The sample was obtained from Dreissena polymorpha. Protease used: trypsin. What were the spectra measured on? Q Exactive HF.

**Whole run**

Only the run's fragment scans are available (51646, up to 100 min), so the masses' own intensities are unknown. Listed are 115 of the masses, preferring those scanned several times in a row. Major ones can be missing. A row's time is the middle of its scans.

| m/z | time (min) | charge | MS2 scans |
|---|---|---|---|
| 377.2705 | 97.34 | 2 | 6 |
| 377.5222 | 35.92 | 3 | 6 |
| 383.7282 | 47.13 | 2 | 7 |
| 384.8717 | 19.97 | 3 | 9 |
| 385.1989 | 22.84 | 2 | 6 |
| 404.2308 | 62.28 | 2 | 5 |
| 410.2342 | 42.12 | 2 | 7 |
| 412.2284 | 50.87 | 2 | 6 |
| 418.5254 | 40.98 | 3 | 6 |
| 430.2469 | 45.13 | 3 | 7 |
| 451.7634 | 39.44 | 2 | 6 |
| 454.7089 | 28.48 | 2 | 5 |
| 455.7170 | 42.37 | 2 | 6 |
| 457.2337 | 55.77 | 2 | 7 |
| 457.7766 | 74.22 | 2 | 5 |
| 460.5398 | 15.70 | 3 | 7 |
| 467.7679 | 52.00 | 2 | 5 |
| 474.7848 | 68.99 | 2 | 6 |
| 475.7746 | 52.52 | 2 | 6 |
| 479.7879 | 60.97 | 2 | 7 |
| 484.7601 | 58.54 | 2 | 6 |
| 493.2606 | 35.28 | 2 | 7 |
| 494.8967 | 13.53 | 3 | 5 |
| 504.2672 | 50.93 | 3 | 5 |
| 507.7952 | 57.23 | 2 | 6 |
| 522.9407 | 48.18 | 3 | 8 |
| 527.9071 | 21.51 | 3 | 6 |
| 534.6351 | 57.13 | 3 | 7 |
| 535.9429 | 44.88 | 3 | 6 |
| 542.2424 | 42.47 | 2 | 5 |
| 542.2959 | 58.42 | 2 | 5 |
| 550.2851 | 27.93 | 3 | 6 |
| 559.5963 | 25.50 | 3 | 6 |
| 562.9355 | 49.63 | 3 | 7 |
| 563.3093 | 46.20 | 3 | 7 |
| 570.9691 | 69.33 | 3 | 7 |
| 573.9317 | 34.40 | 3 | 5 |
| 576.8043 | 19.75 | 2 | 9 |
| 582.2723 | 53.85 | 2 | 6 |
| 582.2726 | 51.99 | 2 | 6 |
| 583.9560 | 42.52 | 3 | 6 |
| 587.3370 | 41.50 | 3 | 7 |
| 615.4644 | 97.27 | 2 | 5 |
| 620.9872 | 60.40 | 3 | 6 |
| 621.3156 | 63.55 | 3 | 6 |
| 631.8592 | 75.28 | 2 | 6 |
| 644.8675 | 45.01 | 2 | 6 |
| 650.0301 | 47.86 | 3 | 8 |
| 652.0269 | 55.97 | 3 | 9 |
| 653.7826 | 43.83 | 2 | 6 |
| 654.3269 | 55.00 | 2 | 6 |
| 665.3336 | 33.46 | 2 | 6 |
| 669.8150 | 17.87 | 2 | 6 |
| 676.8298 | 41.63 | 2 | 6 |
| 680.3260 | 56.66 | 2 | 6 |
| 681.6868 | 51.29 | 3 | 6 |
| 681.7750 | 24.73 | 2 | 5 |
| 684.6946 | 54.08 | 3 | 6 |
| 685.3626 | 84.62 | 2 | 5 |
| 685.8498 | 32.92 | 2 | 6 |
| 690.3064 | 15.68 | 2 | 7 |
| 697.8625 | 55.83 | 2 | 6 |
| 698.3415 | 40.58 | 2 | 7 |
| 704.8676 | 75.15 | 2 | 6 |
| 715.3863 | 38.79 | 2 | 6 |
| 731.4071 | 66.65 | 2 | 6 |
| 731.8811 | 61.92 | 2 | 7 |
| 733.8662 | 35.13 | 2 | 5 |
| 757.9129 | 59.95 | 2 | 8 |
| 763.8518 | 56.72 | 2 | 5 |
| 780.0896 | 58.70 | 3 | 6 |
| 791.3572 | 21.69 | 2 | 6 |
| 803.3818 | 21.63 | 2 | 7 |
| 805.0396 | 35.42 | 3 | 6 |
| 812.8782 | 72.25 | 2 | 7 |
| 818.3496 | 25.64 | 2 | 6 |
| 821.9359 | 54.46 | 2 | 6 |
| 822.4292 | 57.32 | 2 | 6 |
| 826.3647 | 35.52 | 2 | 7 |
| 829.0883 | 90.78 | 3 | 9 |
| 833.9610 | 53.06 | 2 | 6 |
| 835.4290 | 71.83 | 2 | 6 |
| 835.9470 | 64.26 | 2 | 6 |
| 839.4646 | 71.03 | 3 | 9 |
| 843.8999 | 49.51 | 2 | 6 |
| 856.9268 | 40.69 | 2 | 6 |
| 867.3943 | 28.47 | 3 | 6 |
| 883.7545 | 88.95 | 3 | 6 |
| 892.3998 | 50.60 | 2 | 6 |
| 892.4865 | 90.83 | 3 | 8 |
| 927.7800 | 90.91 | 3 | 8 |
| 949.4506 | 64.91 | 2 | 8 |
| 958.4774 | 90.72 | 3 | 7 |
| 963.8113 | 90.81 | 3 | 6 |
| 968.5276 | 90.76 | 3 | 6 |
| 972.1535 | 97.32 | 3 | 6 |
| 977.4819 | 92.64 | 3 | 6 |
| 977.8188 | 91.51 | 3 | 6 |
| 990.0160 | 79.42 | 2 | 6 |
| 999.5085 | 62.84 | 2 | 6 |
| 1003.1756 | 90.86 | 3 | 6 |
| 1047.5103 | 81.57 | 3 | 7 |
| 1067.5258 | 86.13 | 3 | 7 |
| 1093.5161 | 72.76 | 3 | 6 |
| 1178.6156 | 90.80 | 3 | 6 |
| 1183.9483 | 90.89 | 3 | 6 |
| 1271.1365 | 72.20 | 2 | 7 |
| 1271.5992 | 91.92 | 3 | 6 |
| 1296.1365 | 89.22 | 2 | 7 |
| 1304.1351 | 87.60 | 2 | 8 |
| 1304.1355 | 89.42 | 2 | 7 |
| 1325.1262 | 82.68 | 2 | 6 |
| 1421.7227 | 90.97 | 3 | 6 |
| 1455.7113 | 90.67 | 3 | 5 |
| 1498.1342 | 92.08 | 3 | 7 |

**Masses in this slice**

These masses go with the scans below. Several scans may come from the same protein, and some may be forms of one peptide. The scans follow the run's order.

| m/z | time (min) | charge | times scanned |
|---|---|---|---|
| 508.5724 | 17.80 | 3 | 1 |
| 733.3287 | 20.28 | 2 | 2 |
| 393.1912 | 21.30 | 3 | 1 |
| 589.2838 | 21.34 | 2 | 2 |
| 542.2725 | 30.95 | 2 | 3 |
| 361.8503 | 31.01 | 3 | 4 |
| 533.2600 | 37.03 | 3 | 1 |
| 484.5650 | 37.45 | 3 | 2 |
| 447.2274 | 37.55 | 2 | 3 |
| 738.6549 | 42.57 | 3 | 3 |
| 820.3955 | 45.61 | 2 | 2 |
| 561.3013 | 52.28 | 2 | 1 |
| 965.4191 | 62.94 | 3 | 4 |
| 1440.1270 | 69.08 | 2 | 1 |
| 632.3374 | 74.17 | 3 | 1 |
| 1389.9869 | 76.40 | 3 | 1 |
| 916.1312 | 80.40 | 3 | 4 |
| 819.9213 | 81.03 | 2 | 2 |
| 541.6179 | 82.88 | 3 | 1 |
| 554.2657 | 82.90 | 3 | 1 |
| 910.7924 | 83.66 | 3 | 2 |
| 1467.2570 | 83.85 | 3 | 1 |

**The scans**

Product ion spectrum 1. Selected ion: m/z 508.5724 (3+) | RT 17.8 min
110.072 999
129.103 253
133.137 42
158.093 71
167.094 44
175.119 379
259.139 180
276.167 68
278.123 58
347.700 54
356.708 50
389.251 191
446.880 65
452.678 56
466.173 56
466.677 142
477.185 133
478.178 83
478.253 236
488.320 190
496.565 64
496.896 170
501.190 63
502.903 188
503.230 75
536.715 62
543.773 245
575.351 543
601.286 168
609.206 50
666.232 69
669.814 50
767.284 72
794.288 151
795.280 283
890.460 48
Assignment: QGHDMGE[+57.0215]HSVITR (prob. 0.45); or QGHDM[+57.0215]GEHSVITR (prob. 0.10); or QGH[+57.0215]DMGEHSVITR (prob. 0.05); or QGHDMGEH[+57.0215]SVITR (prob. 0.05)
Same sequence; the site is what is uncertain.
Protein: Reelin (DPMN_131701, A0A9D4FR46), if the peptide is right
Annotated peaks, assuming the first:
y(1)	175.119
y(2)	276.167
y(3)	389.251
y(4)	488.320
y(5)	575.351
y(6)²⁺	356.708
y(8)²⁺	478.253
y(9)²⁺	543.773
y(10)²⁺	601.286
y(11)²⁺	669.814
y(11)³⁺	446.880
y(2)-NH3	259.139
y(6)-H2O²⁺	347.700
b(6)-NH3	609.206
b(7)-H2O	794.288
b(7)-NH3	795.280
b(8)-H2O²⁺	466.173
a(2)	158.093
Imm-H	110.072

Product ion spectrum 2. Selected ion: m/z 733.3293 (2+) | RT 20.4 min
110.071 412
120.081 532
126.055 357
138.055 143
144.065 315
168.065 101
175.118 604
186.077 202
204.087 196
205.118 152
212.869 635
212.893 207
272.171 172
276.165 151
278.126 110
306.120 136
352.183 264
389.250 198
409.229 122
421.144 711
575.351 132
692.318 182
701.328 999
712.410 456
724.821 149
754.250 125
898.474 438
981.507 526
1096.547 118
Assignment: [-17.0265]-QGHDM[+15.9949]GEHSVITR (prob. 0.99)
Protein: Reelin (DPMN_131701, A0A9D4FR46)
Annotated peaks:
y(1)	175.118
y(2)	276.165
y(3)	389.250
y(5)	575.351
y(6)	712.410
y(8)	898.474
b(3)	306.120
b(4)	421.144
b(7)	754.250
y(9)-CH4SO	981.507
a(3)	278.126
parent-CH4SO²⁺	701.328
parent-NH3²⁺	724.821
Imm-H	110.071

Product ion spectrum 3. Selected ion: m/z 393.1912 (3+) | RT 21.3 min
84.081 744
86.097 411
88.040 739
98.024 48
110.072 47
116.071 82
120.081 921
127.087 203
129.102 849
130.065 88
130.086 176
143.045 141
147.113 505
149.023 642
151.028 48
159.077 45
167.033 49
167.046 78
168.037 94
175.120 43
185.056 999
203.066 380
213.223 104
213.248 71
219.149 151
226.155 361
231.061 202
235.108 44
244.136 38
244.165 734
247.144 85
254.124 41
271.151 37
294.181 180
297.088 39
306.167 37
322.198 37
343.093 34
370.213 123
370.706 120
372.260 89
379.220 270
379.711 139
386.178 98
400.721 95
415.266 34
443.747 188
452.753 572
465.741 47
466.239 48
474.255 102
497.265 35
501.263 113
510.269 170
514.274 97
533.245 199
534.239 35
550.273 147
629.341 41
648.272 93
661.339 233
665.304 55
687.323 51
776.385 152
Assignment: [+43.0058]-DDFNRDKPK (prob. 0.45); or DDFNRDK[+43.0058]PK (prob. 0.35)
Same sequence; the site is what is uncertain.
Protein: Reelin (DPMN_131701, A0A9D4FR46)
Annotated peaks, assuming the first:
y(1)	147.113
y(2)	244.165
y(3)	372.260
y(5)²⁺	322.198
y(6)²⁺	379.220
y(7)²⁺	452.753
y(8)²⁺	510.269
y(1)-H2O	129.102
y(1)-NH3	130.086
y(2)-H2O	226.155
y(6)-H2O²⁺	370.213
y(6)-NH3²⁺	370.706
y(7)-H2O²⁺	443.747
y(8)-H2O²⁺	501.263
int NRD	386.178
int NRDK	514.274
int DFNR	533.245
Imm-K-NH3	84.081
Imm-D	88.040
Imm-F	120.081

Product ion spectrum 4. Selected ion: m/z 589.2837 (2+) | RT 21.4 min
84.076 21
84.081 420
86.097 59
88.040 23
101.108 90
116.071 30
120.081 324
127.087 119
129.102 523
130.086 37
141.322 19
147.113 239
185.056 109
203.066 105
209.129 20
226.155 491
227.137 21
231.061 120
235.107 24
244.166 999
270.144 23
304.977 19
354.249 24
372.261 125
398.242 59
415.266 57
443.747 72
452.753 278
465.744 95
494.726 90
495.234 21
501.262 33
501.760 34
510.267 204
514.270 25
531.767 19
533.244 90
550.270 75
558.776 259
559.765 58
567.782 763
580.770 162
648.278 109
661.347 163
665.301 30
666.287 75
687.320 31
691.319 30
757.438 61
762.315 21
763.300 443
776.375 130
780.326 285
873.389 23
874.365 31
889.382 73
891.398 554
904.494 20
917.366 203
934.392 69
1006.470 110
Assignment: DDFNRDK[+43.0058]PK (prob. 0.50); or [+43.0058]-DDFNRDKPK (prob. 0.40)
Same sequence; the site is what is uncertain.
Protein: Reelin (DPMN_131701, A0A9D4FR46)
Annotated peaks, assuming the first:
y(1)	147.113
y(2)	244.166
y(3)	415.266
y(8)²⁺	531.767
b(2)	231.061
b(5)	648.278
b(6)	763.300
y(1)-H2O	129.102
y(1)-NH3	130.086
y(2)-H2O	226.155
y(2)-NH3	227.137
y(3)-NH3	398.242
y(7)-NH3²⁺	465.744
b(7)-NH3	917.366
a(1)	88.040
a(2)	203.066
parent-NH3²⁺	580.770
int DFNR	533.244
Imm-K-NH3	84.081
Imm-K	101.108
Imm-F	120.081

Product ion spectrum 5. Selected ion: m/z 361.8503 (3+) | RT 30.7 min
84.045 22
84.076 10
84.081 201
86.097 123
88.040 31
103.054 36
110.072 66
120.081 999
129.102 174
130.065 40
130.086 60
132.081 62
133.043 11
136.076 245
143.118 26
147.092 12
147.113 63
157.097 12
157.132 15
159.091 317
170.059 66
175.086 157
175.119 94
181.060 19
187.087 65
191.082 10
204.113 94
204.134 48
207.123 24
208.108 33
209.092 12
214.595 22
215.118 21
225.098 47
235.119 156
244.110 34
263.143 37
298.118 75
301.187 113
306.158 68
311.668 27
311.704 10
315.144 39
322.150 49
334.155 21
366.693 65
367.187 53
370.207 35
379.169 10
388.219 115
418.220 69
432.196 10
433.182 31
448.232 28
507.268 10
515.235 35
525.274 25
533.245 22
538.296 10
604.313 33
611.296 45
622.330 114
Assignment: FWQPHSPGK (prob. 0.99)
Protein: Reelin (DPMN_131701, A0A9D4FR46)
Annotated peaks:
y(1)	147.113
y(2)	204.134
y(3)	301.187
y(4)	388.219
y(5)	525.274
y(5)²⁺	263.143
y(6)	622.330
y(6)²⁺	311.668
b(2)	334.155
y(1)-H2O	129.102
y(1)-NH3	130.086
y(4)-H2O	370.207
y(5)-H2O	507.268
y(7)-H2O²⁺	366.693
y(7)-NH3²⁺	367.187
b(7)-NH3²⁺	432.196
a(2)	306.158
int PH-CO	207.123
int HS	225.098
int PH	235.119
int WQ	315.144
int PHS	322.150
int HSPG	379.169
Imm-Q-NH3	84.045
Imm-K-NH3	84.081
Imm-H	110.072
Imm-F	120.081
Imm-W	159.091

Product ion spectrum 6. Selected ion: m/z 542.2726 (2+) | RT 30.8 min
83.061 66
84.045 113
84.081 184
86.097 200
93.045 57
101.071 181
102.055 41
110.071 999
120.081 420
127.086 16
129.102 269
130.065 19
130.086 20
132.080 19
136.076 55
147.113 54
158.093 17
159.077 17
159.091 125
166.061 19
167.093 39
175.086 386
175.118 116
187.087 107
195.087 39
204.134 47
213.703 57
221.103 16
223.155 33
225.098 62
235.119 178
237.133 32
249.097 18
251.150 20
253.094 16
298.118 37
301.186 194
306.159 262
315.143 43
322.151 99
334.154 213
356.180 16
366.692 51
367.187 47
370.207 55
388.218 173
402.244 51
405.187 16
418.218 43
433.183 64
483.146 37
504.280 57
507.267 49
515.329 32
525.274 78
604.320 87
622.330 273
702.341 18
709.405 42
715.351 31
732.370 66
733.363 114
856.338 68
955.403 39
The same neutral mass as scan 5, in a different charge state and at about the same time. Shared peaks include that scan's b(2), y(1), y(2), y(3), y(4), y(5) and y(6).
Assignment: FWQPHSPGK (prob. 0.99)
Protein: Reelin (DPMN_131701, A0A9D4FR46)
Annotated peaks:
y(1)	147.113
y(2)	204.134
y(3)	301.186
y(4)	388.218
y(5)	525.274
y(6)	622.330
b(2)	334.154
y(1)-H2O	129.102
y(1)-NH3	130.086
y(4)-H2O	370.207
y(5)-H2O	507.267
y(6)-H2O	604.320
y(7)-H2O	732.370
y(7)-NH3	733.363
y(7)-H2O²⁺	366.692
y(7)-NH3²⁺	367.187
a(2)	306.159
int HS	225.098
int PH	235.119
int WQ	315.143
int PHS	322.151
Imm-Q-NH3	84.045
Imm-K-NH3	84.081
Imm-Q	101.071
Imm-H	110.071
Imm-F	120.081
Imm-W	159.091

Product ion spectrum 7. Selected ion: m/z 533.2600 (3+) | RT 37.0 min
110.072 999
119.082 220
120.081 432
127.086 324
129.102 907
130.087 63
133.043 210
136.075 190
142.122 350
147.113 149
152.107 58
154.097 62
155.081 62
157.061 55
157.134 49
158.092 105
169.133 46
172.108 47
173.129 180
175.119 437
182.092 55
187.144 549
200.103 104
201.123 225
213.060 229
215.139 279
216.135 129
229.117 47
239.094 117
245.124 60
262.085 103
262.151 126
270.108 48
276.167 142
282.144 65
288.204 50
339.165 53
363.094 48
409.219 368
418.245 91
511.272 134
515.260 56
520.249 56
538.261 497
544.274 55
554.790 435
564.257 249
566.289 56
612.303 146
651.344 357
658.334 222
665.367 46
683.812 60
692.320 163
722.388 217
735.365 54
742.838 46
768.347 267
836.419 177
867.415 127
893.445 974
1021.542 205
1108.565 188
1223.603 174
Assignment: ITC[+57.0215]N[+0.9840]SKGNALEFSR (prob. 0.99)
Protein: Reelin (DPMN_131701, A0A9D4FR46)
Annotated peaks:
y(1)	175.119
y(2)	262.151
y(3)	409.219
y(4)	538.261
y(5)	651.344
y(6)	722.388
y(7)	836.419
y(8)	893.445
y(9)	1021.542
y(9)²⁺	511.272
y(10)	1108.565
y(10)²⁺	554.790
y(11)	1223.603
y(11)²⁺	612.303
y(12)²⁺	692.320
y(13)²⁺	742.838
b(2)	215.139
y(1)-NH3	158.092
y(2)-NH3	245.124
y(4)-H2O	520.249
y(12)-NH3²⁺	683.812
a(2)	187.144
int SK	216.135
int TC[+57.0215]	262.085
int C[+57.0215]N[+0.9840]S	363.094
Imm-F	120.081
Imm-C(cam)	133.043

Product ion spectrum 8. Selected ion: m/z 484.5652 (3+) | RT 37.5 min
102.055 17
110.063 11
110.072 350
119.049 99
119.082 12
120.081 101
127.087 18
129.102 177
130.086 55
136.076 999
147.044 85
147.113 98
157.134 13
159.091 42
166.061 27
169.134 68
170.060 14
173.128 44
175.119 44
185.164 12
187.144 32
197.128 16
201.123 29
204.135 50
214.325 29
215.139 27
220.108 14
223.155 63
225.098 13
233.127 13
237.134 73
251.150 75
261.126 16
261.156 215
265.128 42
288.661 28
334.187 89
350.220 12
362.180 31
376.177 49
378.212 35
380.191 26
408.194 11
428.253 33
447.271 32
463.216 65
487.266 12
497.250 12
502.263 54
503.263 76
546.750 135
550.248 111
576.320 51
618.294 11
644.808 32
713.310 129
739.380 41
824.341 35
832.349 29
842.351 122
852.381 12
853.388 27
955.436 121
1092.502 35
Assignment: YPVHLEYSSDGGK (prob. 0.99)
Protein: Reelin (DPMN_131701, A0A9D4FR46)
Annotated peaks:
y(1)	147.113
y(2)	204.135
y(3)	261.156
y(4)	376.177
y(5)	463.216
y(6)	550.248
y(7)	713.310
y(8)	842.351
y(9)	955.436
y(10)	1092.502
y(10)²⁺	546.750
y(12)²⁺	644.808
b(2)	261.126
b(4)	497.250
b(6)	739.380
y(1)-H2O	129.102
y(1)-NH3	130.086
y(8)-H2O	824.341
a(2)	233.127
int PV-CO	169.134
int PV	197.128
int HL-CO	223.155
int VH	237.134
int HL	251.150
int PVH	334.187
int VHL	350.220
int HLE-H2O	362.180
int HLE	380.191
int PVHL	447.271
Imm-E	102.055
Imm-H	110.072
Imm-Y	136.076

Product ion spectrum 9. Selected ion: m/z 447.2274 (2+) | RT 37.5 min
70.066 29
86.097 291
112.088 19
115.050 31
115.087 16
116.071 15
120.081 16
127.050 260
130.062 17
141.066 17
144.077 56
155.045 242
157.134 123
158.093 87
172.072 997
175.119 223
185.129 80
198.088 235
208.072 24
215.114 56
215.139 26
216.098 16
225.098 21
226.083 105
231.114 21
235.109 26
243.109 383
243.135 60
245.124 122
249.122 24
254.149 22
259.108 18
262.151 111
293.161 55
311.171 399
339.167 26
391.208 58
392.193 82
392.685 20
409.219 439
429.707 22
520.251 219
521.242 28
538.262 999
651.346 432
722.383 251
Compared with scan 7, this peptide measures about 704.32 Da lighter. Shared peaks include scan 7's y(1), y(2), y(3), y(4), y(5) and y(6).
Assignment: GNALEFSR (prob. 0.99)
Protein: Reelin (DPMN_131701, A0A9D4FR46)
Annotated peaks:
y(1)	175.119
y(2)	262.151
y(3)	409.219
y(4)	538.262
y(5)	651.346
y(6)	722.383
b(2)	172.072
b(3)	243.109
y(1)-NH3	158.093
y(2)-NH3	245.124
y(3)-H2O	391.208
y(3)-NH3	392.193
y(4)-H2O	520.251
b(2)-NH3	155.045
b(3)-H2O	225.098
b(3)-NH3	226.083
b(4)-NH3	339.167
a(2)	144.077
a(3)	215.114
int AL-CO	157.134
int AL	185.129
int LE-CO	215.139
int FS	235.109
int LE	243.135
Imm-L/I	86.097
Imm-R-NH3	112.088
Imm-F	120.081

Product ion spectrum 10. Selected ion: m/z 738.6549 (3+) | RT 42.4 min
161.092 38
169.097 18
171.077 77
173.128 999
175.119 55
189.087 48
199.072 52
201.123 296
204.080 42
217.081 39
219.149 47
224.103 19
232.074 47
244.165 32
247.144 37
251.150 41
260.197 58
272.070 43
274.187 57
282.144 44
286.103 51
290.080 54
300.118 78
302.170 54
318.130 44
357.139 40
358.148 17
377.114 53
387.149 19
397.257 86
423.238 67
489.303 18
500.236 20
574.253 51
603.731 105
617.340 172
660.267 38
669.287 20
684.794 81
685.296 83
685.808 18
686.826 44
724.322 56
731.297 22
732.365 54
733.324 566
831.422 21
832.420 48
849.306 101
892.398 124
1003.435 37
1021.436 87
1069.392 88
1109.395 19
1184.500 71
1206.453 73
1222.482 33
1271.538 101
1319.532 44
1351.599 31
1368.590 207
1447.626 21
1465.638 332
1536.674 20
Assignment: TVTSEC[+57.0215]APPSYEC[+57.0215]DGYHLK (prob. 0.99)
Protein: Reelin (DPMN_131701, A0A9D4FR46)
Annotated peaks:
y(2)	260.197
y(3)	397.257
y(5)	617.340
y(6)	732.365
y(7)	892.398
y(8)	1021.436
y(9)	1184.500
y(10)	1271.538
y(11)	1368.590
y(11)²⁺	684.794
y(12)	1465.638
y(12)²⁺	733.324
y(13)	1536.674
b(2)	201.123
b(3)	302.170
y(8)-H2O	1003.435
y(12)-H2O	1447.626
y(12)-H2O²⁺	724.322
b(5)-H2O	500.236
b(6)-H2O	660.267
b(7)-H2O	731.297
a(2)	173.128
int TS-CO	161.092
int AP	169.097
int TS-H2O	171.077
int TS	189.087
int SE-H2O	199.072
int C[+57.0215]A-CO	204.080
int SE	217.081
int C[+57.0215]A	232.074
int HL	251.150
int EC[+57.0215]-H2O	272.070
int PPS	282.144
int EC[+57.0215]	290.080
int TSE-H2O	300.118
int TSE	318.130
int GYH	358.148
int SEC[+57.0215]	377.114
int PPSYE	574.253
y(11)²⁺ isotope	685.296

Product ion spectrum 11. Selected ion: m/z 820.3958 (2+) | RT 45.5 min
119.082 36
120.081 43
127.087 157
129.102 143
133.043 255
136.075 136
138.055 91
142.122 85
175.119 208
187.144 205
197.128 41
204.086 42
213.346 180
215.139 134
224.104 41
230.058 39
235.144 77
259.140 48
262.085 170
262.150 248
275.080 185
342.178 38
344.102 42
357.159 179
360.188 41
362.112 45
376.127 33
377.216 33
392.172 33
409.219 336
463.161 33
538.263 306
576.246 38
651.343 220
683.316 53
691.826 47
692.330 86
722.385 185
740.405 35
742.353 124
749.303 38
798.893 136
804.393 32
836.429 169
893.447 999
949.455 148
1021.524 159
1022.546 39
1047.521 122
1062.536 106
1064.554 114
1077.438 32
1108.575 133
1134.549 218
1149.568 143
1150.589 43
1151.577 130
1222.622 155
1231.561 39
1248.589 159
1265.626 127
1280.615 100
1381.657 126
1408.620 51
Compared with scan 7, this peptide measures about 42.02 Da heavier. The peaks in common include that scan's y(1), y(2), y(3), y(4), y(5), y(6), y(7) and y(8). Moved by the same mass: scan 7's y(11) to 1265.626.
Assignment: ITC[+57.0215]NSK[+43.0058]GNALEFSR (prob. 0.90)
Protein: Reelin (DPMN_131701, A0A9D4FR46)
Annotated peaks:
y(1)	175.119
y(2)	262.150
y(3)	409.219
y(4)	538.263
y(5)	651.343
y(6)	722.385
y(7)	836.429
y(8)	893.447
y(9)	1064.554
y(10)	1151.577
y(11)	1265.626
b(2)	215.139
b(5)	576.246
b(11)	1231.561
y(9)-NH3	1047.521
y(10)-NH3	1134.549
y(11)-NH3	1248.589
y(12)-NH3	1408.620
b(2)-H2O	197.128
b(3)-H2O	357.159
a(2)	187.144
int SK[+43.0058]	259.140
int TC[+57.0215]	262.085
int C[+57.0215]N	275.080
int C[+57.0215]NS-H2O	344.102
int C[+57.0215]NS	362.112
int TC[+57.0215]N	376.127
int TC[+57.0215]NS	463.161
Imm-F	120.081
Imm-C(cam)	133.043

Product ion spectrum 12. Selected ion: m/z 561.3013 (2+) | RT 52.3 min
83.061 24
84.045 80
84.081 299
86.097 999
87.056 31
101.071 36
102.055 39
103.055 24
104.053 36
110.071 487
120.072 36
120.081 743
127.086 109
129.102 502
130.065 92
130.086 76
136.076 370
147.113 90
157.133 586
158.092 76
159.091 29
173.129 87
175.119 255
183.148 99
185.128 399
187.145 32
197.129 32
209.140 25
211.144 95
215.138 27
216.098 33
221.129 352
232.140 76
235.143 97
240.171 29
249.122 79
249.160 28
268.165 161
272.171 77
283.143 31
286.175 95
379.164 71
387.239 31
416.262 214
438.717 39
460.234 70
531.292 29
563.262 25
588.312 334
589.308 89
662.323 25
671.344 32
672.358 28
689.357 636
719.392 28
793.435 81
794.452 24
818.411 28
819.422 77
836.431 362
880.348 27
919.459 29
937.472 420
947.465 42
Assignment: ALTFTGDQLR (prob. 0.99)
Protein: Reelin (DPMN_131701, A0A9D4FR46)
Annotated peaks:
y(1)	175.119
y(3)	416.262
y(4)	531.292
y(5)	588.312
y(6)	689.357
y(7)	836.431
y(8)	937.472
b(2)	185.128
b(3)	286.175
y(1)-NH3	158.092
y(6)-H2O	671.344
y(7)-H2O	818.411
y(8)-H2O	919.459
y(8)-H2O²⁺	460.234
b(3)-H2O	268.165
a(2)	157.133
int LT-CO	187.145
int LT-H2O	197.129
int LT	215.138
int TF-CO	221.129
int TF	249.122
Imm-Q-NH3	84.045
Imm-L/I	86.097
Imm-Q	101.071
Imm-F	120.081

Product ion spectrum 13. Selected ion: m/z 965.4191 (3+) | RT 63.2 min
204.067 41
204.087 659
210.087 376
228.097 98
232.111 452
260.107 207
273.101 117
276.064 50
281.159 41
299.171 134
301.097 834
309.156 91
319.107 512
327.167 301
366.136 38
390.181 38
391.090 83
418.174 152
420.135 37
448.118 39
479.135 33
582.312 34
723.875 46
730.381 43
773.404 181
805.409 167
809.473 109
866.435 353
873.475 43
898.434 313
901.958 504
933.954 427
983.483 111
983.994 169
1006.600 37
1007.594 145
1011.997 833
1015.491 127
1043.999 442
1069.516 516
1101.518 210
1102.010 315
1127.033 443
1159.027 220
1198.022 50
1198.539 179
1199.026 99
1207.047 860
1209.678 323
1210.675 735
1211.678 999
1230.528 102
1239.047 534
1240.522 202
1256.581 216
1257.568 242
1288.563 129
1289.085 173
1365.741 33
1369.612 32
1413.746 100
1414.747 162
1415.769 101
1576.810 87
Assignment: GTC[+57.0215]VC[+57.0215]DDGYAGEYC[+57.0215]VASRPLPMM[+15.9949]LR (prob. 0.50); or GTC[+57.0215]VC[+57.0215]DDGYAGEYC[+57.0215]VASRPLPM[+15.9949]MLR (prob. 0.45)
Same sequence; the site is what is uncertain.
Protein: Reelin (DPMN_131701, A0A9D4FR46)
Annotated peaks, assuming the first:
y(7)	873.475
y(12)²⁺	723.875
y(13)²⁺	805.409
y(15)²⁺	898.434
y(16)²⁺	933.954
y(17)²⁺	1015.491
y(18)²⁺	1043.999
y(19)²⁺	1101.518
y(20)²⁺	1159.027
y(21)²⁺	1239.047
y(22)²⁺	1288.563
b(3)	319.107
b(4)	418.174
b(22)²⁺	1230.528
y(7)-CH4SO	809.473
y(13)-CH4SO²⁺	773.404
y(15)-CH4SO²⁺	866.435
y(16)-CH4SO²⁺	901.958
y(18)-CH4SO²⁺	1011.997
y(19)-CH4SO²⁺	1069.516
y(20)-CH4SO²⁺	1127.033
y(21)-CH4SO²⁺	1207.047
y(22)-CH4SO²⁺	1256.581
b(3)-H2O	301.097
a(4)	390.181
int C[+57.0215]DD	391.090
int C[+57.0215]VC[+57.0215]	420.135
int C[+57.0215]DDG	448.118
y(19)²⁺ isotope	1102.010

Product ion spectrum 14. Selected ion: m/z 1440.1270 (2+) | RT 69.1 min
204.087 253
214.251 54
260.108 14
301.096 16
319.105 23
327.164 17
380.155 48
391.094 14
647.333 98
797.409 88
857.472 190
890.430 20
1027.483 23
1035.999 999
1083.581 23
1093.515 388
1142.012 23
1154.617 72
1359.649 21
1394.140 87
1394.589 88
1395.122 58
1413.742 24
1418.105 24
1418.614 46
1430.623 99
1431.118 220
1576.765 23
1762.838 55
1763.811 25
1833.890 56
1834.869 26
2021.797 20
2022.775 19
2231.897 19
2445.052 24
Assignment: GTC[+57.0215]VC[+57.0215]DDGYAGEYC[+57.0215]VASRPLPMMLR picked at isotope +1 (prob. 0.90)
Protein: Reelin (DPMN_131701, A0A9D4FR46)
Annotated peaks:
y(5)	647.333
y(7)	857.472
y(13)²⁺	797.409
y(15)²⁺	890.430
y(18)²⁺	1035.999
y(19)²⁺	1093.515
b(3)	319.105
b(18)	2021.797
b(20)	2231.897
y(9)-NH3	1083.581
y(10)-NH3	1154.617
y(12)-NH3	1413.742
y(13)-NH3	1576.765
y(15)-NH3	1762.838
y(16)-NH3	1833.890
y(18)-NH3²⁺	1027.483
y(20)-H2O²⁺	1142.012
b(3)-H2O	301.096
parent-H2O²⁺	1430.623
parent-NH3²⁺	1431.118
int C[+57.0215]V	260.108
int C[+57.0215]DD	391.094

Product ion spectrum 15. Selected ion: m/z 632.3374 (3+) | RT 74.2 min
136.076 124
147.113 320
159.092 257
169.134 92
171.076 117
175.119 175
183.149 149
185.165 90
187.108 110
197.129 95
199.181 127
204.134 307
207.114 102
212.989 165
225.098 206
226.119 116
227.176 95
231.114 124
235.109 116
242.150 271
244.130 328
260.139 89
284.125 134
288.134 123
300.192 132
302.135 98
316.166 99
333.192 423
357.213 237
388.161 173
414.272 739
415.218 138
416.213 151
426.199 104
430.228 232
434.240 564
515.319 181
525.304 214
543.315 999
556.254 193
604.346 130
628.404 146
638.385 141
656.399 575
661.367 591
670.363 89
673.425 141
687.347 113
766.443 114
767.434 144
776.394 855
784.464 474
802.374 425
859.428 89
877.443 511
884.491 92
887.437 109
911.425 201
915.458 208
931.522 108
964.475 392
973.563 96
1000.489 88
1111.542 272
Assignment: KDSVLLQFSTN[+0.9840]GGITWK (prob. 0.99)
Protein: Reelin (DPMN_131701, A0A9D4FR46)
Annotated peaks:
y(1)	147.113
y(2)	333.192
y(3)	434.240
y(5)	604.346
y(6)	661.367
y(7)	776.394
y(8)	877.443
y(9)	964.475
y(10)	1111.542
b(2)	244.130
b(4)	430.228
b(5)	543.315
b(6)	656.399
b(7)	784.464
b(8)	931.522
y(2)-NH3	316.166
y(8)-H2O	859.428
b(2)-H2O	226.119
b(5)-H2O	525.304
b(6)-H2O	638.385
b(7)-H2O	766.443
b(7)-NH3	767.434
a(5)	515.319
a(6)	628.404
int SV	187.108
int LL-CO	199.181
int FS-CO	207.114
int LL	227.176
int FS	235.109
int LQ	242.150
int TW-CO	260.139
int DSV-H2O	284.125
int TW	288.134
int SVL	300.192
int DSV	302.135
int DSVL	415.218
Imm-W	159.092

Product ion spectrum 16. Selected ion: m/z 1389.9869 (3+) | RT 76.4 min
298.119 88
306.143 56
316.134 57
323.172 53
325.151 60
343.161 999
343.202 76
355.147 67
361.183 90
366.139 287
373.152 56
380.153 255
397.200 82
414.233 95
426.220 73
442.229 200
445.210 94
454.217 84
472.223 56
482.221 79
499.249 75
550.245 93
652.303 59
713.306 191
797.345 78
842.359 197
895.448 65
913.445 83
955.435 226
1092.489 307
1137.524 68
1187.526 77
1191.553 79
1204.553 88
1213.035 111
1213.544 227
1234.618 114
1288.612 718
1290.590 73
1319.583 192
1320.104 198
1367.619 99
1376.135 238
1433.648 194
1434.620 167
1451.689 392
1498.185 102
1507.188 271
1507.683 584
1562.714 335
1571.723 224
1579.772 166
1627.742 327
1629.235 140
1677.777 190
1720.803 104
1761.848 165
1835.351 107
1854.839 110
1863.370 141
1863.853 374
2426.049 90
Assignment: DLNVGPMSVLQFDINVGC[+57.0215]SSESTHKYPVHLEYSSDGGK picked at isotope +1 (prob. 0.85); or DLNVGPMSVLQ[+0.9840]FDINVGC[+57.0215]SSESTHKYPVHLEYSSDGGK (prob. 0.15)
The extra dalton could be deamidation or an isotope peak.
Protein: Reelin (DPMN_131701, A0A9D4FR46)
Annotated peaks, assuming the first:
y(6)	550.245
y(7)	713.306
y(8)	842.359
y(9)	955.435
y(10)	1092.489
y(11)	1191.553
y(12)	1288.612
y(13)	1451.689
y(14)	1579.772
y(22)²⁺	1213.035
y(24)²⁺	1319.583
y(25)²⁺	1376.135
y(26)²⁺	1433.648
y(27)²⁺	1507.188
y(29)²⁺	1627.742
y(31)²⁺	1720.803
y(34)²⁺	1863.370
b(3)	343.161
b(4)	442.229
b(5)	499.249
b(9)	913.445
y(5)-H2O	445.210
y(25)-NH3²⁺	1367.619
y(27)-H2O²⁺	1498.185
y(28)-NH3²⁺	1562.714
y(34)-NH3²⁺	1854.839
b(3)-H2O	325.151
b(5)-NH3	482.221
b(8)-NH3	797.345
a(4)	414.233
int PMS-H2O	298.119
int PMS	316.134
int GPMS	373.152
y(22)²⁺ isotope	1213.544
y(27)²⁺ isotope	1507.683

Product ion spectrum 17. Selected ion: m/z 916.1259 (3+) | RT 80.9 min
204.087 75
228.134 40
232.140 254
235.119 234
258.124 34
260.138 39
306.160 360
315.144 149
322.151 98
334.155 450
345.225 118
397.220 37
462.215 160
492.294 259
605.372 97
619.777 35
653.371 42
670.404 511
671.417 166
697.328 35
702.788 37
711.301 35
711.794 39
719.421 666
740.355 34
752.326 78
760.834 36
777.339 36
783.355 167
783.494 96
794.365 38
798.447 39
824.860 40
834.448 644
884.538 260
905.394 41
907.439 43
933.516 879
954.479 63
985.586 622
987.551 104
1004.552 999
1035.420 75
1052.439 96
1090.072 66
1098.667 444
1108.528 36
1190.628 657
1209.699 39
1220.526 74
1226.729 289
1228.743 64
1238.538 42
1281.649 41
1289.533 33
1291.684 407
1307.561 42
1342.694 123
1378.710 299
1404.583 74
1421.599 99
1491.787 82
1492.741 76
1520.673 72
Assignment: unknown

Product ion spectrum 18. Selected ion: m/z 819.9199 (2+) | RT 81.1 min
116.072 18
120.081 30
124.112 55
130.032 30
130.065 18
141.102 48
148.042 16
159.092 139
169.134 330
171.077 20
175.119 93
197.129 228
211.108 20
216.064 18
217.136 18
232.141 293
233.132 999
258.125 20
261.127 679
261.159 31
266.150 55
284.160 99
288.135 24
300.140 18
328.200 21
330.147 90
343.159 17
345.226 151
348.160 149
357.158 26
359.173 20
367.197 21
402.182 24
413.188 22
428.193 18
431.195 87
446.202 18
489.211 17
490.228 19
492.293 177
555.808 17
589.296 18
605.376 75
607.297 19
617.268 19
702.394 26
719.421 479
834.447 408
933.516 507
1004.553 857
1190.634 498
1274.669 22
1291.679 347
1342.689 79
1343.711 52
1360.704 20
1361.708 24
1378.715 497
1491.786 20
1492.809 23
Assignment: M[+15.9949]LSTWAVDNLFIGR (prob. 0.99)
Protein: Reelin (DPMN_131701, A0A9D4FR46)
Annotated peaks:
y(1)	175.119
y(2)	232.141
y(3)	345.226
y(4)	492.293
y(5)	605.376
y(6)	719.421
y(7)	834.447
y(8)	933.516
y(9)	1004.553
y(10)	1190.634
y(11)	1291.679
y(12)	1378.715
y(13)	1491.786
b(2)	261.127
b(3)	348.160
y(3)-NH3	328.200
y(6)-NH3	702.394
y(12)-H2O	1360.704
b(2)-CH4SO	197.129
b(3)-CH4SO	284.160
b(3)-H2O	330.147
b(4)-H2O	431.195
a(2)	233.132
int WA	258.125
int LF	261.159
int TW	288.135
int DNL	343.159
int TWA	359.173
int STWA	446.202
int DNLF	490.228
Imm-F	120.081
Imm-W	159.092
y(12)-H2O isotope	1361.708

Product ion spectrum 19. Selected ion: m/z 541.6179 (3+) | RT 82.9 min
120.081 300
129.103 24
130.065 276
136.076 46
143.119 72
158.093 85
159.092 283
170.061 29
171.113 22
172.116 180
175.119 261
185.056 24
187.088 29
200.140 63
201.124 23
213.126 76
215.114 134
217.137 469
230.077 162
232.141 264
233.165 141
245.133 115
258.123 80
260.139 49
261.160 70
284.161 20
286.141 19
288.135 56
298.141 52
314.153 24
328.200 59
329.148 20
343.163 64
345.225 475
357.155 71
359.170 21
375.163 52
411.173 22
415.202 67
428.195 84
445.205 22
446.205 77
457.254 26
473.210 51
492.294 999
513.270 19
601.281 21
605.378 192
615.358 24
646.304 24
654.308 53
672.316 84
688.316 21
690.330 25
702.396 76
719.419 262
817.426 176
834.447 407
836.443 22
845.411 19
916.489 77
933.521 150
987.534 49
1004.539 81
Relative to scan 18, this peptide measures about 15.99 Da lighter. The peaks in common include scan 18's y(1), y(2), y(3), y(4), y(5), y(6), y(7) and y(8). Shifted by that mass: scan 18's b(2) to 245.133.
Assignment: MLSTWAVDNLFIGR (prob. 0.99)
Protein: Reelin (DPMN_131701, A0A9D4FR46)
Annotated peaks:
y(1)	175.119
y(2)	232.141
y(3)	345.225
y(4)	492.294
y(5)	605.378
y(6)	719.419
y(7)	834.447
y(8)	933.521
b(2)	245.133
b(6)	690.330
y(1)-NH3	158.093
y(2)-NH3	215.114
y(3)-NH3	328.200
y(6)-NH3	702.396
y(7)-NH3	817.426
y(8)-NH3	916.489
y(9)-NH3	987.534
b(3)-H2O	314.153
b(4)-H2O	415.202
b(5)-H2O	601.281
b(6)-H2O	672.316
a(2)	217.137
int AV-CO	143.119
int AV	171.113
int LS	201.124
int DN	230.077
int LF-CO	233.165
int WA	258.123
int TW-CO	260.139
int LF	261.160
int AVD	286.141
int TW	288.135
int VDN	329.148
int DNL	343.163
int TWA	359.170
int STWA	446.205
Imm-F	120.081
Imm-W	159.092

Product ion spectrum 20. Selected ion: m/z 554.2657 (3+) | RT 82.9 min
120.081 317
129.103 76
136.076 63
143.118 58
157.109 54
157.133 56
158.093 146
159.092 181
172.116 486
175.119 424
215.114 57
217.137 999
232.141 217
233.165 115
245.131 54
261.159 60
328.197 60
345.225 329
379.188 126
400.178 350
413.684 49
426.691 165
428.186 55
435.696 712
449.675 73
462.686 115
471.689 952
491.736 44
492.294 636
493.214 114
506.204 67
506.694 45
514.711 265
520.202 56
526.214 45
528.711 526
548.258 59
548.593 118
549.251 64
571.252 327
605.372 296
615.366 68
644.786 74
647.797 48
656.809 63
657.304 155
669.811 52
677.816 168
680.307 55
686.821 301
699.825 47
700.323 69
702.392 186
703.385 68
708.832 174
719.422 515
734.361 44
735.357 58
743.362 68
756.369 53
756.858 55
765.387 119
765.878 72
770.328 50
Relative to scan 19, this peptide measures about 37.94 Da heavier. The peaks in common include that scan's b(2), y(1), y(2), y(3), y(4), y(5) and y(6).
Assignment: MLSTWAVDNLFIGR with a calcium ion in place of two protons (+37.947 Da); the site is not settled (prob. 0.90)
Protein: Reelin (DPMN_131701, A0A9D4FR46)
Annotated peaks:
y(1)	175.119
y(2)	232.141
y(3)	345.225
y(4)	492.294
y(5)	605.372
y(6)	719.422
y(12)²⁺	708.832
b(2)	245.131
y(1)-H2O	157.109
y(1)-NH3	158.093
y(2)-NH3	215.114
y(3)-NH3	328.197
y(6)-NH3	702.392
y(7)-NH3²⁺	428.186
y(11)-NH3²⁺	656.809
y(12)-H2O²⁺	699.825
y(12)-NH3²⁺	700.323
y(13)-H2O²⁺	756.369
y(13)-NH3²⁺	756.858
a(2)	217.137
parent-H2O³⁺	548.258
parent-NH3³⁺	548.593
int LF-CO	233.165
int LF	261.159
Imm-F	120.081
Imm-W	159.092

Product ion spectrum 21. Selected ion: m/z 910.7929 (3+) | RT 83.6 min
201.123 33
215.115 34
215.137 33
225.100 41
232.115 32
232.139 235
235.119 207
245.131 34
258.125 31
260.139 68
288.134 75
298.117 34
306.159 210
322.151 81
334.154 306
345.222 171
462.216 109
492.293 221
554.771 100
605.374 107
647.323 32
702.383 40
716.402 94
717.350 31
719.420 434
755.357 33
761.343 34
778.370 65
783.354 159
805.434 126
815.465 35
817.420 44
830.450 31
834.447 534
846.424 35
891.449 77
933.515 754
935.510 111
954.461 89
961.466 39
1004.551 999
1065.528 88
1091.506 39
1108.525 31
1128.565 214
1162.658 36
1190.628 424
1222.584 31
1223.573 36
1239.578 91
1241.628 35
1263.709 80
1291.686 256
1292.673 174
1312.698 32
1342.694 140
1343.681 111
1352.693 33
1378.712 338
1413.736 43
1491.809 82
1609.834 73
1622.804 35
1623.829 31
Assignment: none found

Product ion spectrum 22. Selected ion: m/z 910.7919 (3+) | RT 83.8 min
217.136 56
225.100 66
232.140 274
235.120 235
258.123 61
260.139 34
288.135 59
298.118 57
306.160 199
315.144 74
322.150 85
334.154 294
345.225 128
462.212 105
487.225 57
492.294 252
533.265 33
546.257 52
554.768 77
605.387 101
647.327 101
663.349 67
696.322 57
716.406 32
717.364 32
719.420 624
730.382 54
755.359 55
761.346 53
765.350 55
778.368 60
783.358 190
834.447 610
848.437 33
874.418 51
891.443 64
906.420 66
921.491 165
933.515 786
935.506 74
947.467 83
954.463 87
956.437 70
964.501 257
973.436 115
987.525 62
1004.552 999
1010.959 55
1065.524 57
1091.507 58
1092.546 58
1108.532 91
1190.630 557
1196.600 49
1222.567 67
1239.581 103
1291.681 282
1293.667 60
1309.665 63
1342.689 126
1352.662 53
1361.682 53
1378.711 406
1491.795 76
Against scan 19, this peptide measures about 1107.52 Da heavier. The peaks in common include that scan's y(2), y(3), y(4), y(6), y(7) and y(8). Shifted by that mass: scan 19's b(2) to 1352.662 (b(11) here).
Assignment: FWQPHSPGK[+43.0058]MLSTWAVDNLFIGR (prob. 0.90)
Protein: Reelin (DPMN_131701, A0A9D4FR46)
Annotated peaks:
y(2)	232.140
y(3)	345.225
y(4)	492.294
y(6)	719.420
y(7)	834.447
y(8)	933.515
y(9)	1004.552
y(10)	1190.630
y(11)	1291.681
y(12)	1378.711
y(13)	1491.795
b(2)	334.154
b(3)	462.212
b(5)	696.322
b(6)	783.358
b(9)	1108.532
b(9)²⁺	554.768
b(10)	1239.581
b(11)	1352.662
y(9)-NH3	987.525
y(12)-NH3	1361.682
b(6)-H2O	765.350
b(9)-NH3	1091.507
b(9)-NH3²⁺	546.257
a(2)	306.160
a(6)	755.359
int HS	225.100
int PH	235.120
int WA	258.123
int TW-CO	260.139
int TW	288.135
int WQ	315.144
int PHS	322.150
int PHSPGK[+43.0058]	647.327

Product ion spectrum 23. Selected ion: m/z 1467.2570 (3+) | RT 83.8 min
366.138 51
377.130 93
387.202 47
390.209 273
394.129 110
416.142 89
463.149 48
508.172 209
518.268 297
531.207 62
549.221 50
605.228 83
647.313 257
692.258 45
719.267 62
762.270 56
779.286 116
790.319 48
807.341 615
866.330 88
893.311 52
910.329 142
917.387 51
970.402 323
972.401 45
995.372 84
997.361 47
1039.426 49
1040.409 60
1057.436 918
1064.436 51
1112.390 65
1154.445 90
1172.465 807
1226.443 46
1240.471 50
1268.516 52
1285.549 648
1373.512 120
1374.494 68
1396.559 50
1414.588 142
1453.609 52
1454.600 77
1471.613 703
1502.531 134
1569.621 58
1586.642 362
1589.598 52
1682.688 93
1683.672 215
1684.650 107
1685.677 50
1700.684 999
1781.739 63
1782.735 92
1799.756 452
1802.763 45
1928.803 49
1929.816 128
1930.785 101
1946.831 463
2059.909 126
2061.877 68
Assignment: MMMNPSSMSDNFESGTSDTSW[+15.9949]LFVNDGELDSYC[+57.0215]EQNTR picked at isotope +1 (prob. 0.99)
Protein: Reelin (DPMN_131701, A0A9D4FR46)
Annotated peaks:
y(3)	390.209
y(4)	518.268
y(5)	647.313
y(6)	807.341
y(7)	970.402
y(8)	1057.436
y(9)	1172.465
y(10)	1285.549
y(11)	1414.588
y(12)	1471.613
y(13)	1586.642
y(14)	1700.684
y(15)	1799.756
y(16)	1946.831
y(17)	2059.909
b(3)	394.129
b(4)	508.172
b(5)	605.228
b(6)	692.258
b(7)	779.286
b(8)	910.329
b(9)	997.361
b(10)	1112.390
b(11)	1226.443
b(12)	1373.512
b(13)	1502.531
y(6)-NH3	790.319
y(8)-H2O	1039.426
y(8)-NH3	1040.409
y(9)-H2O	1154.445
y(10)-NH3	1268.516
y(12)-H2O	1453.609
y(12)-NH3	1454.600
y(13)-NH3	1569.621
y(14)-H2O	1682.688
y(14)-NH3	1683.672
y(15)-H2O	1781.739
y(15)-NH3	1782.735
y(16)-H2O	1928.803
y(16)-NH3	1929.816
b(7)-NH3	762.270
b(8)-NH3	893.311
a(3)	366.138
int MMN	377.130
int NDGE	416.142

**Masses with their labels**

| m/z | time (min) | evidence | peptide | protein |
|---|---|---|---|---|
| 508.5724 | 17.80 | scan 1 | QGHDMGE[+57.0215]HSVITR (only a guess) | Reelin (A0A9D4FR46), if the peptide is right |
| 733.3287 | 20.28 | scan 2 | [-17.0265]-QGHDM[+15.9949]GEHSVITR | Reelin (A0A9D4FR46) |
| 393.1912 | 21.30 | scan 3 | [+43.0058]-DDFNRDKPK (site uncertain) | Reelin (A0A9D4FR46) |
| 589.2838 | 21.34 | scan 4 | DDFNRDK[+43.0058]PK (site uncertain) | Reelin (A0A9D4FR46) |
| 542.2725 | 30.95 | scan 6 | FWQPHSPGK | Reelin (A0A9D4FR46) |
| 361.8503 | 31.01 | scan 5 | FWQPHSPGK | Reelin (A0A9D4FR46) |
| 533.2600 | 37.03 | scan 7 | ITC[+57.0215]N[+0.9840]SKGNALEFSR | Reelin (A0A9D4FR46) |
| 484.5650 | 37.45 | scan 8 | YPVHLEYSSDGGK | Reelin (A0A9D4FR46) |
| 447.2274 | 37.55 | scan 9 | GNALEFSR | Reelin (A0A9D4FR46) |
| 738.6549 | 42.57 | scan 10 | TVTSEC[+57.0215]APPSYEC[+57.0215]DGYHLK | Reelin (A0A9D4FR46) |
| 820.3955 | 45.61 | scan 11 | ITC[+57.0215]NSK[+43.0058]GNALEFSR | Reelin (A0A9D4FR46) |
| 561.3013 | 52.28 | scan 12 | ALTFTGDQLR | Reelin (A0A9D4FR46) |
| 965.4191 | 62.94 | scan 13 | GTC[+57.0215]VC[+57.0215]DDGYAGEYC[+57.0215]VASRPLPMM[+15.9949]LR (site uncertain) | Reelin (A0A9D4FR46) |
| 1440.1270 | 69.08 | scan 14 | GTC[+57.0215]VC[+57.0215]DDGYAGEYC[+57.0215]VASRPLPMMLR picked at isotope +1 | Reelin (A0A9D4FR46) |
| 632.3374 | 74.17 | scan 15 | KDSVLLQFSTN[+0.9840]GGITWK | Reelin (A0A9D4FR46) |
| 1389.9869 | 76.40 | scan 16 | DLNVGPMSVLQFDINVGC[+57.0215]SSESTHKYPVHLEYSSDGGK picked at isotope +1 | Reelin (A0A9D4FR46) |
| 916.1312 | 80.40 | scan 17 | unlabelled | - |
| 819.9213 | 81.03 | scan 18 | M[+15.9949]LSTWAVDNLFIGR | Reelin (A0A9D4FR46) |
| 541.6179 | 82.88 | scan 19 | MLSTWAVDNLFIGR | Reelin (A0A9D4FR46) |
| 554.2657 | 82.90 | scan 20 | MLSTWAVDNLFIGR with a calcium ion in place of two protons (+37.947 Da); the site is not settled | Reelin (A0A9D4FR46) |
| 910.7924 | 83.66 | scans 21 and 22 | FWQPHSPGK[+43.0058]MLSTWAVDNLFIGR | Reelin (A0A9D4FR46) |
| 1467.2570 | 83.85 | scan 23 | MMMNPSSMSDNFESGTSDTSW[+15.9949]LFVNDGELDSYC[+57.0215]EQNTR picked at isotope +1 | Reelin (A0A9D4FR46) |

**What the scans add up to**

- Scans 2, 3, 4, 5, 6, 7, 8, 9, 10, 11, 12, 13, 14, 15, 16, 18, 19, 20, 22 and 23: 14 peptides of Reelin (DPMN_131701, A0A9D4FR46). These scans cover residues 430-443, 495-513, 580-613, 637-646, 679-695, 728-788 and 803-853 of its 2271 residues. Scan 1 may belong here too.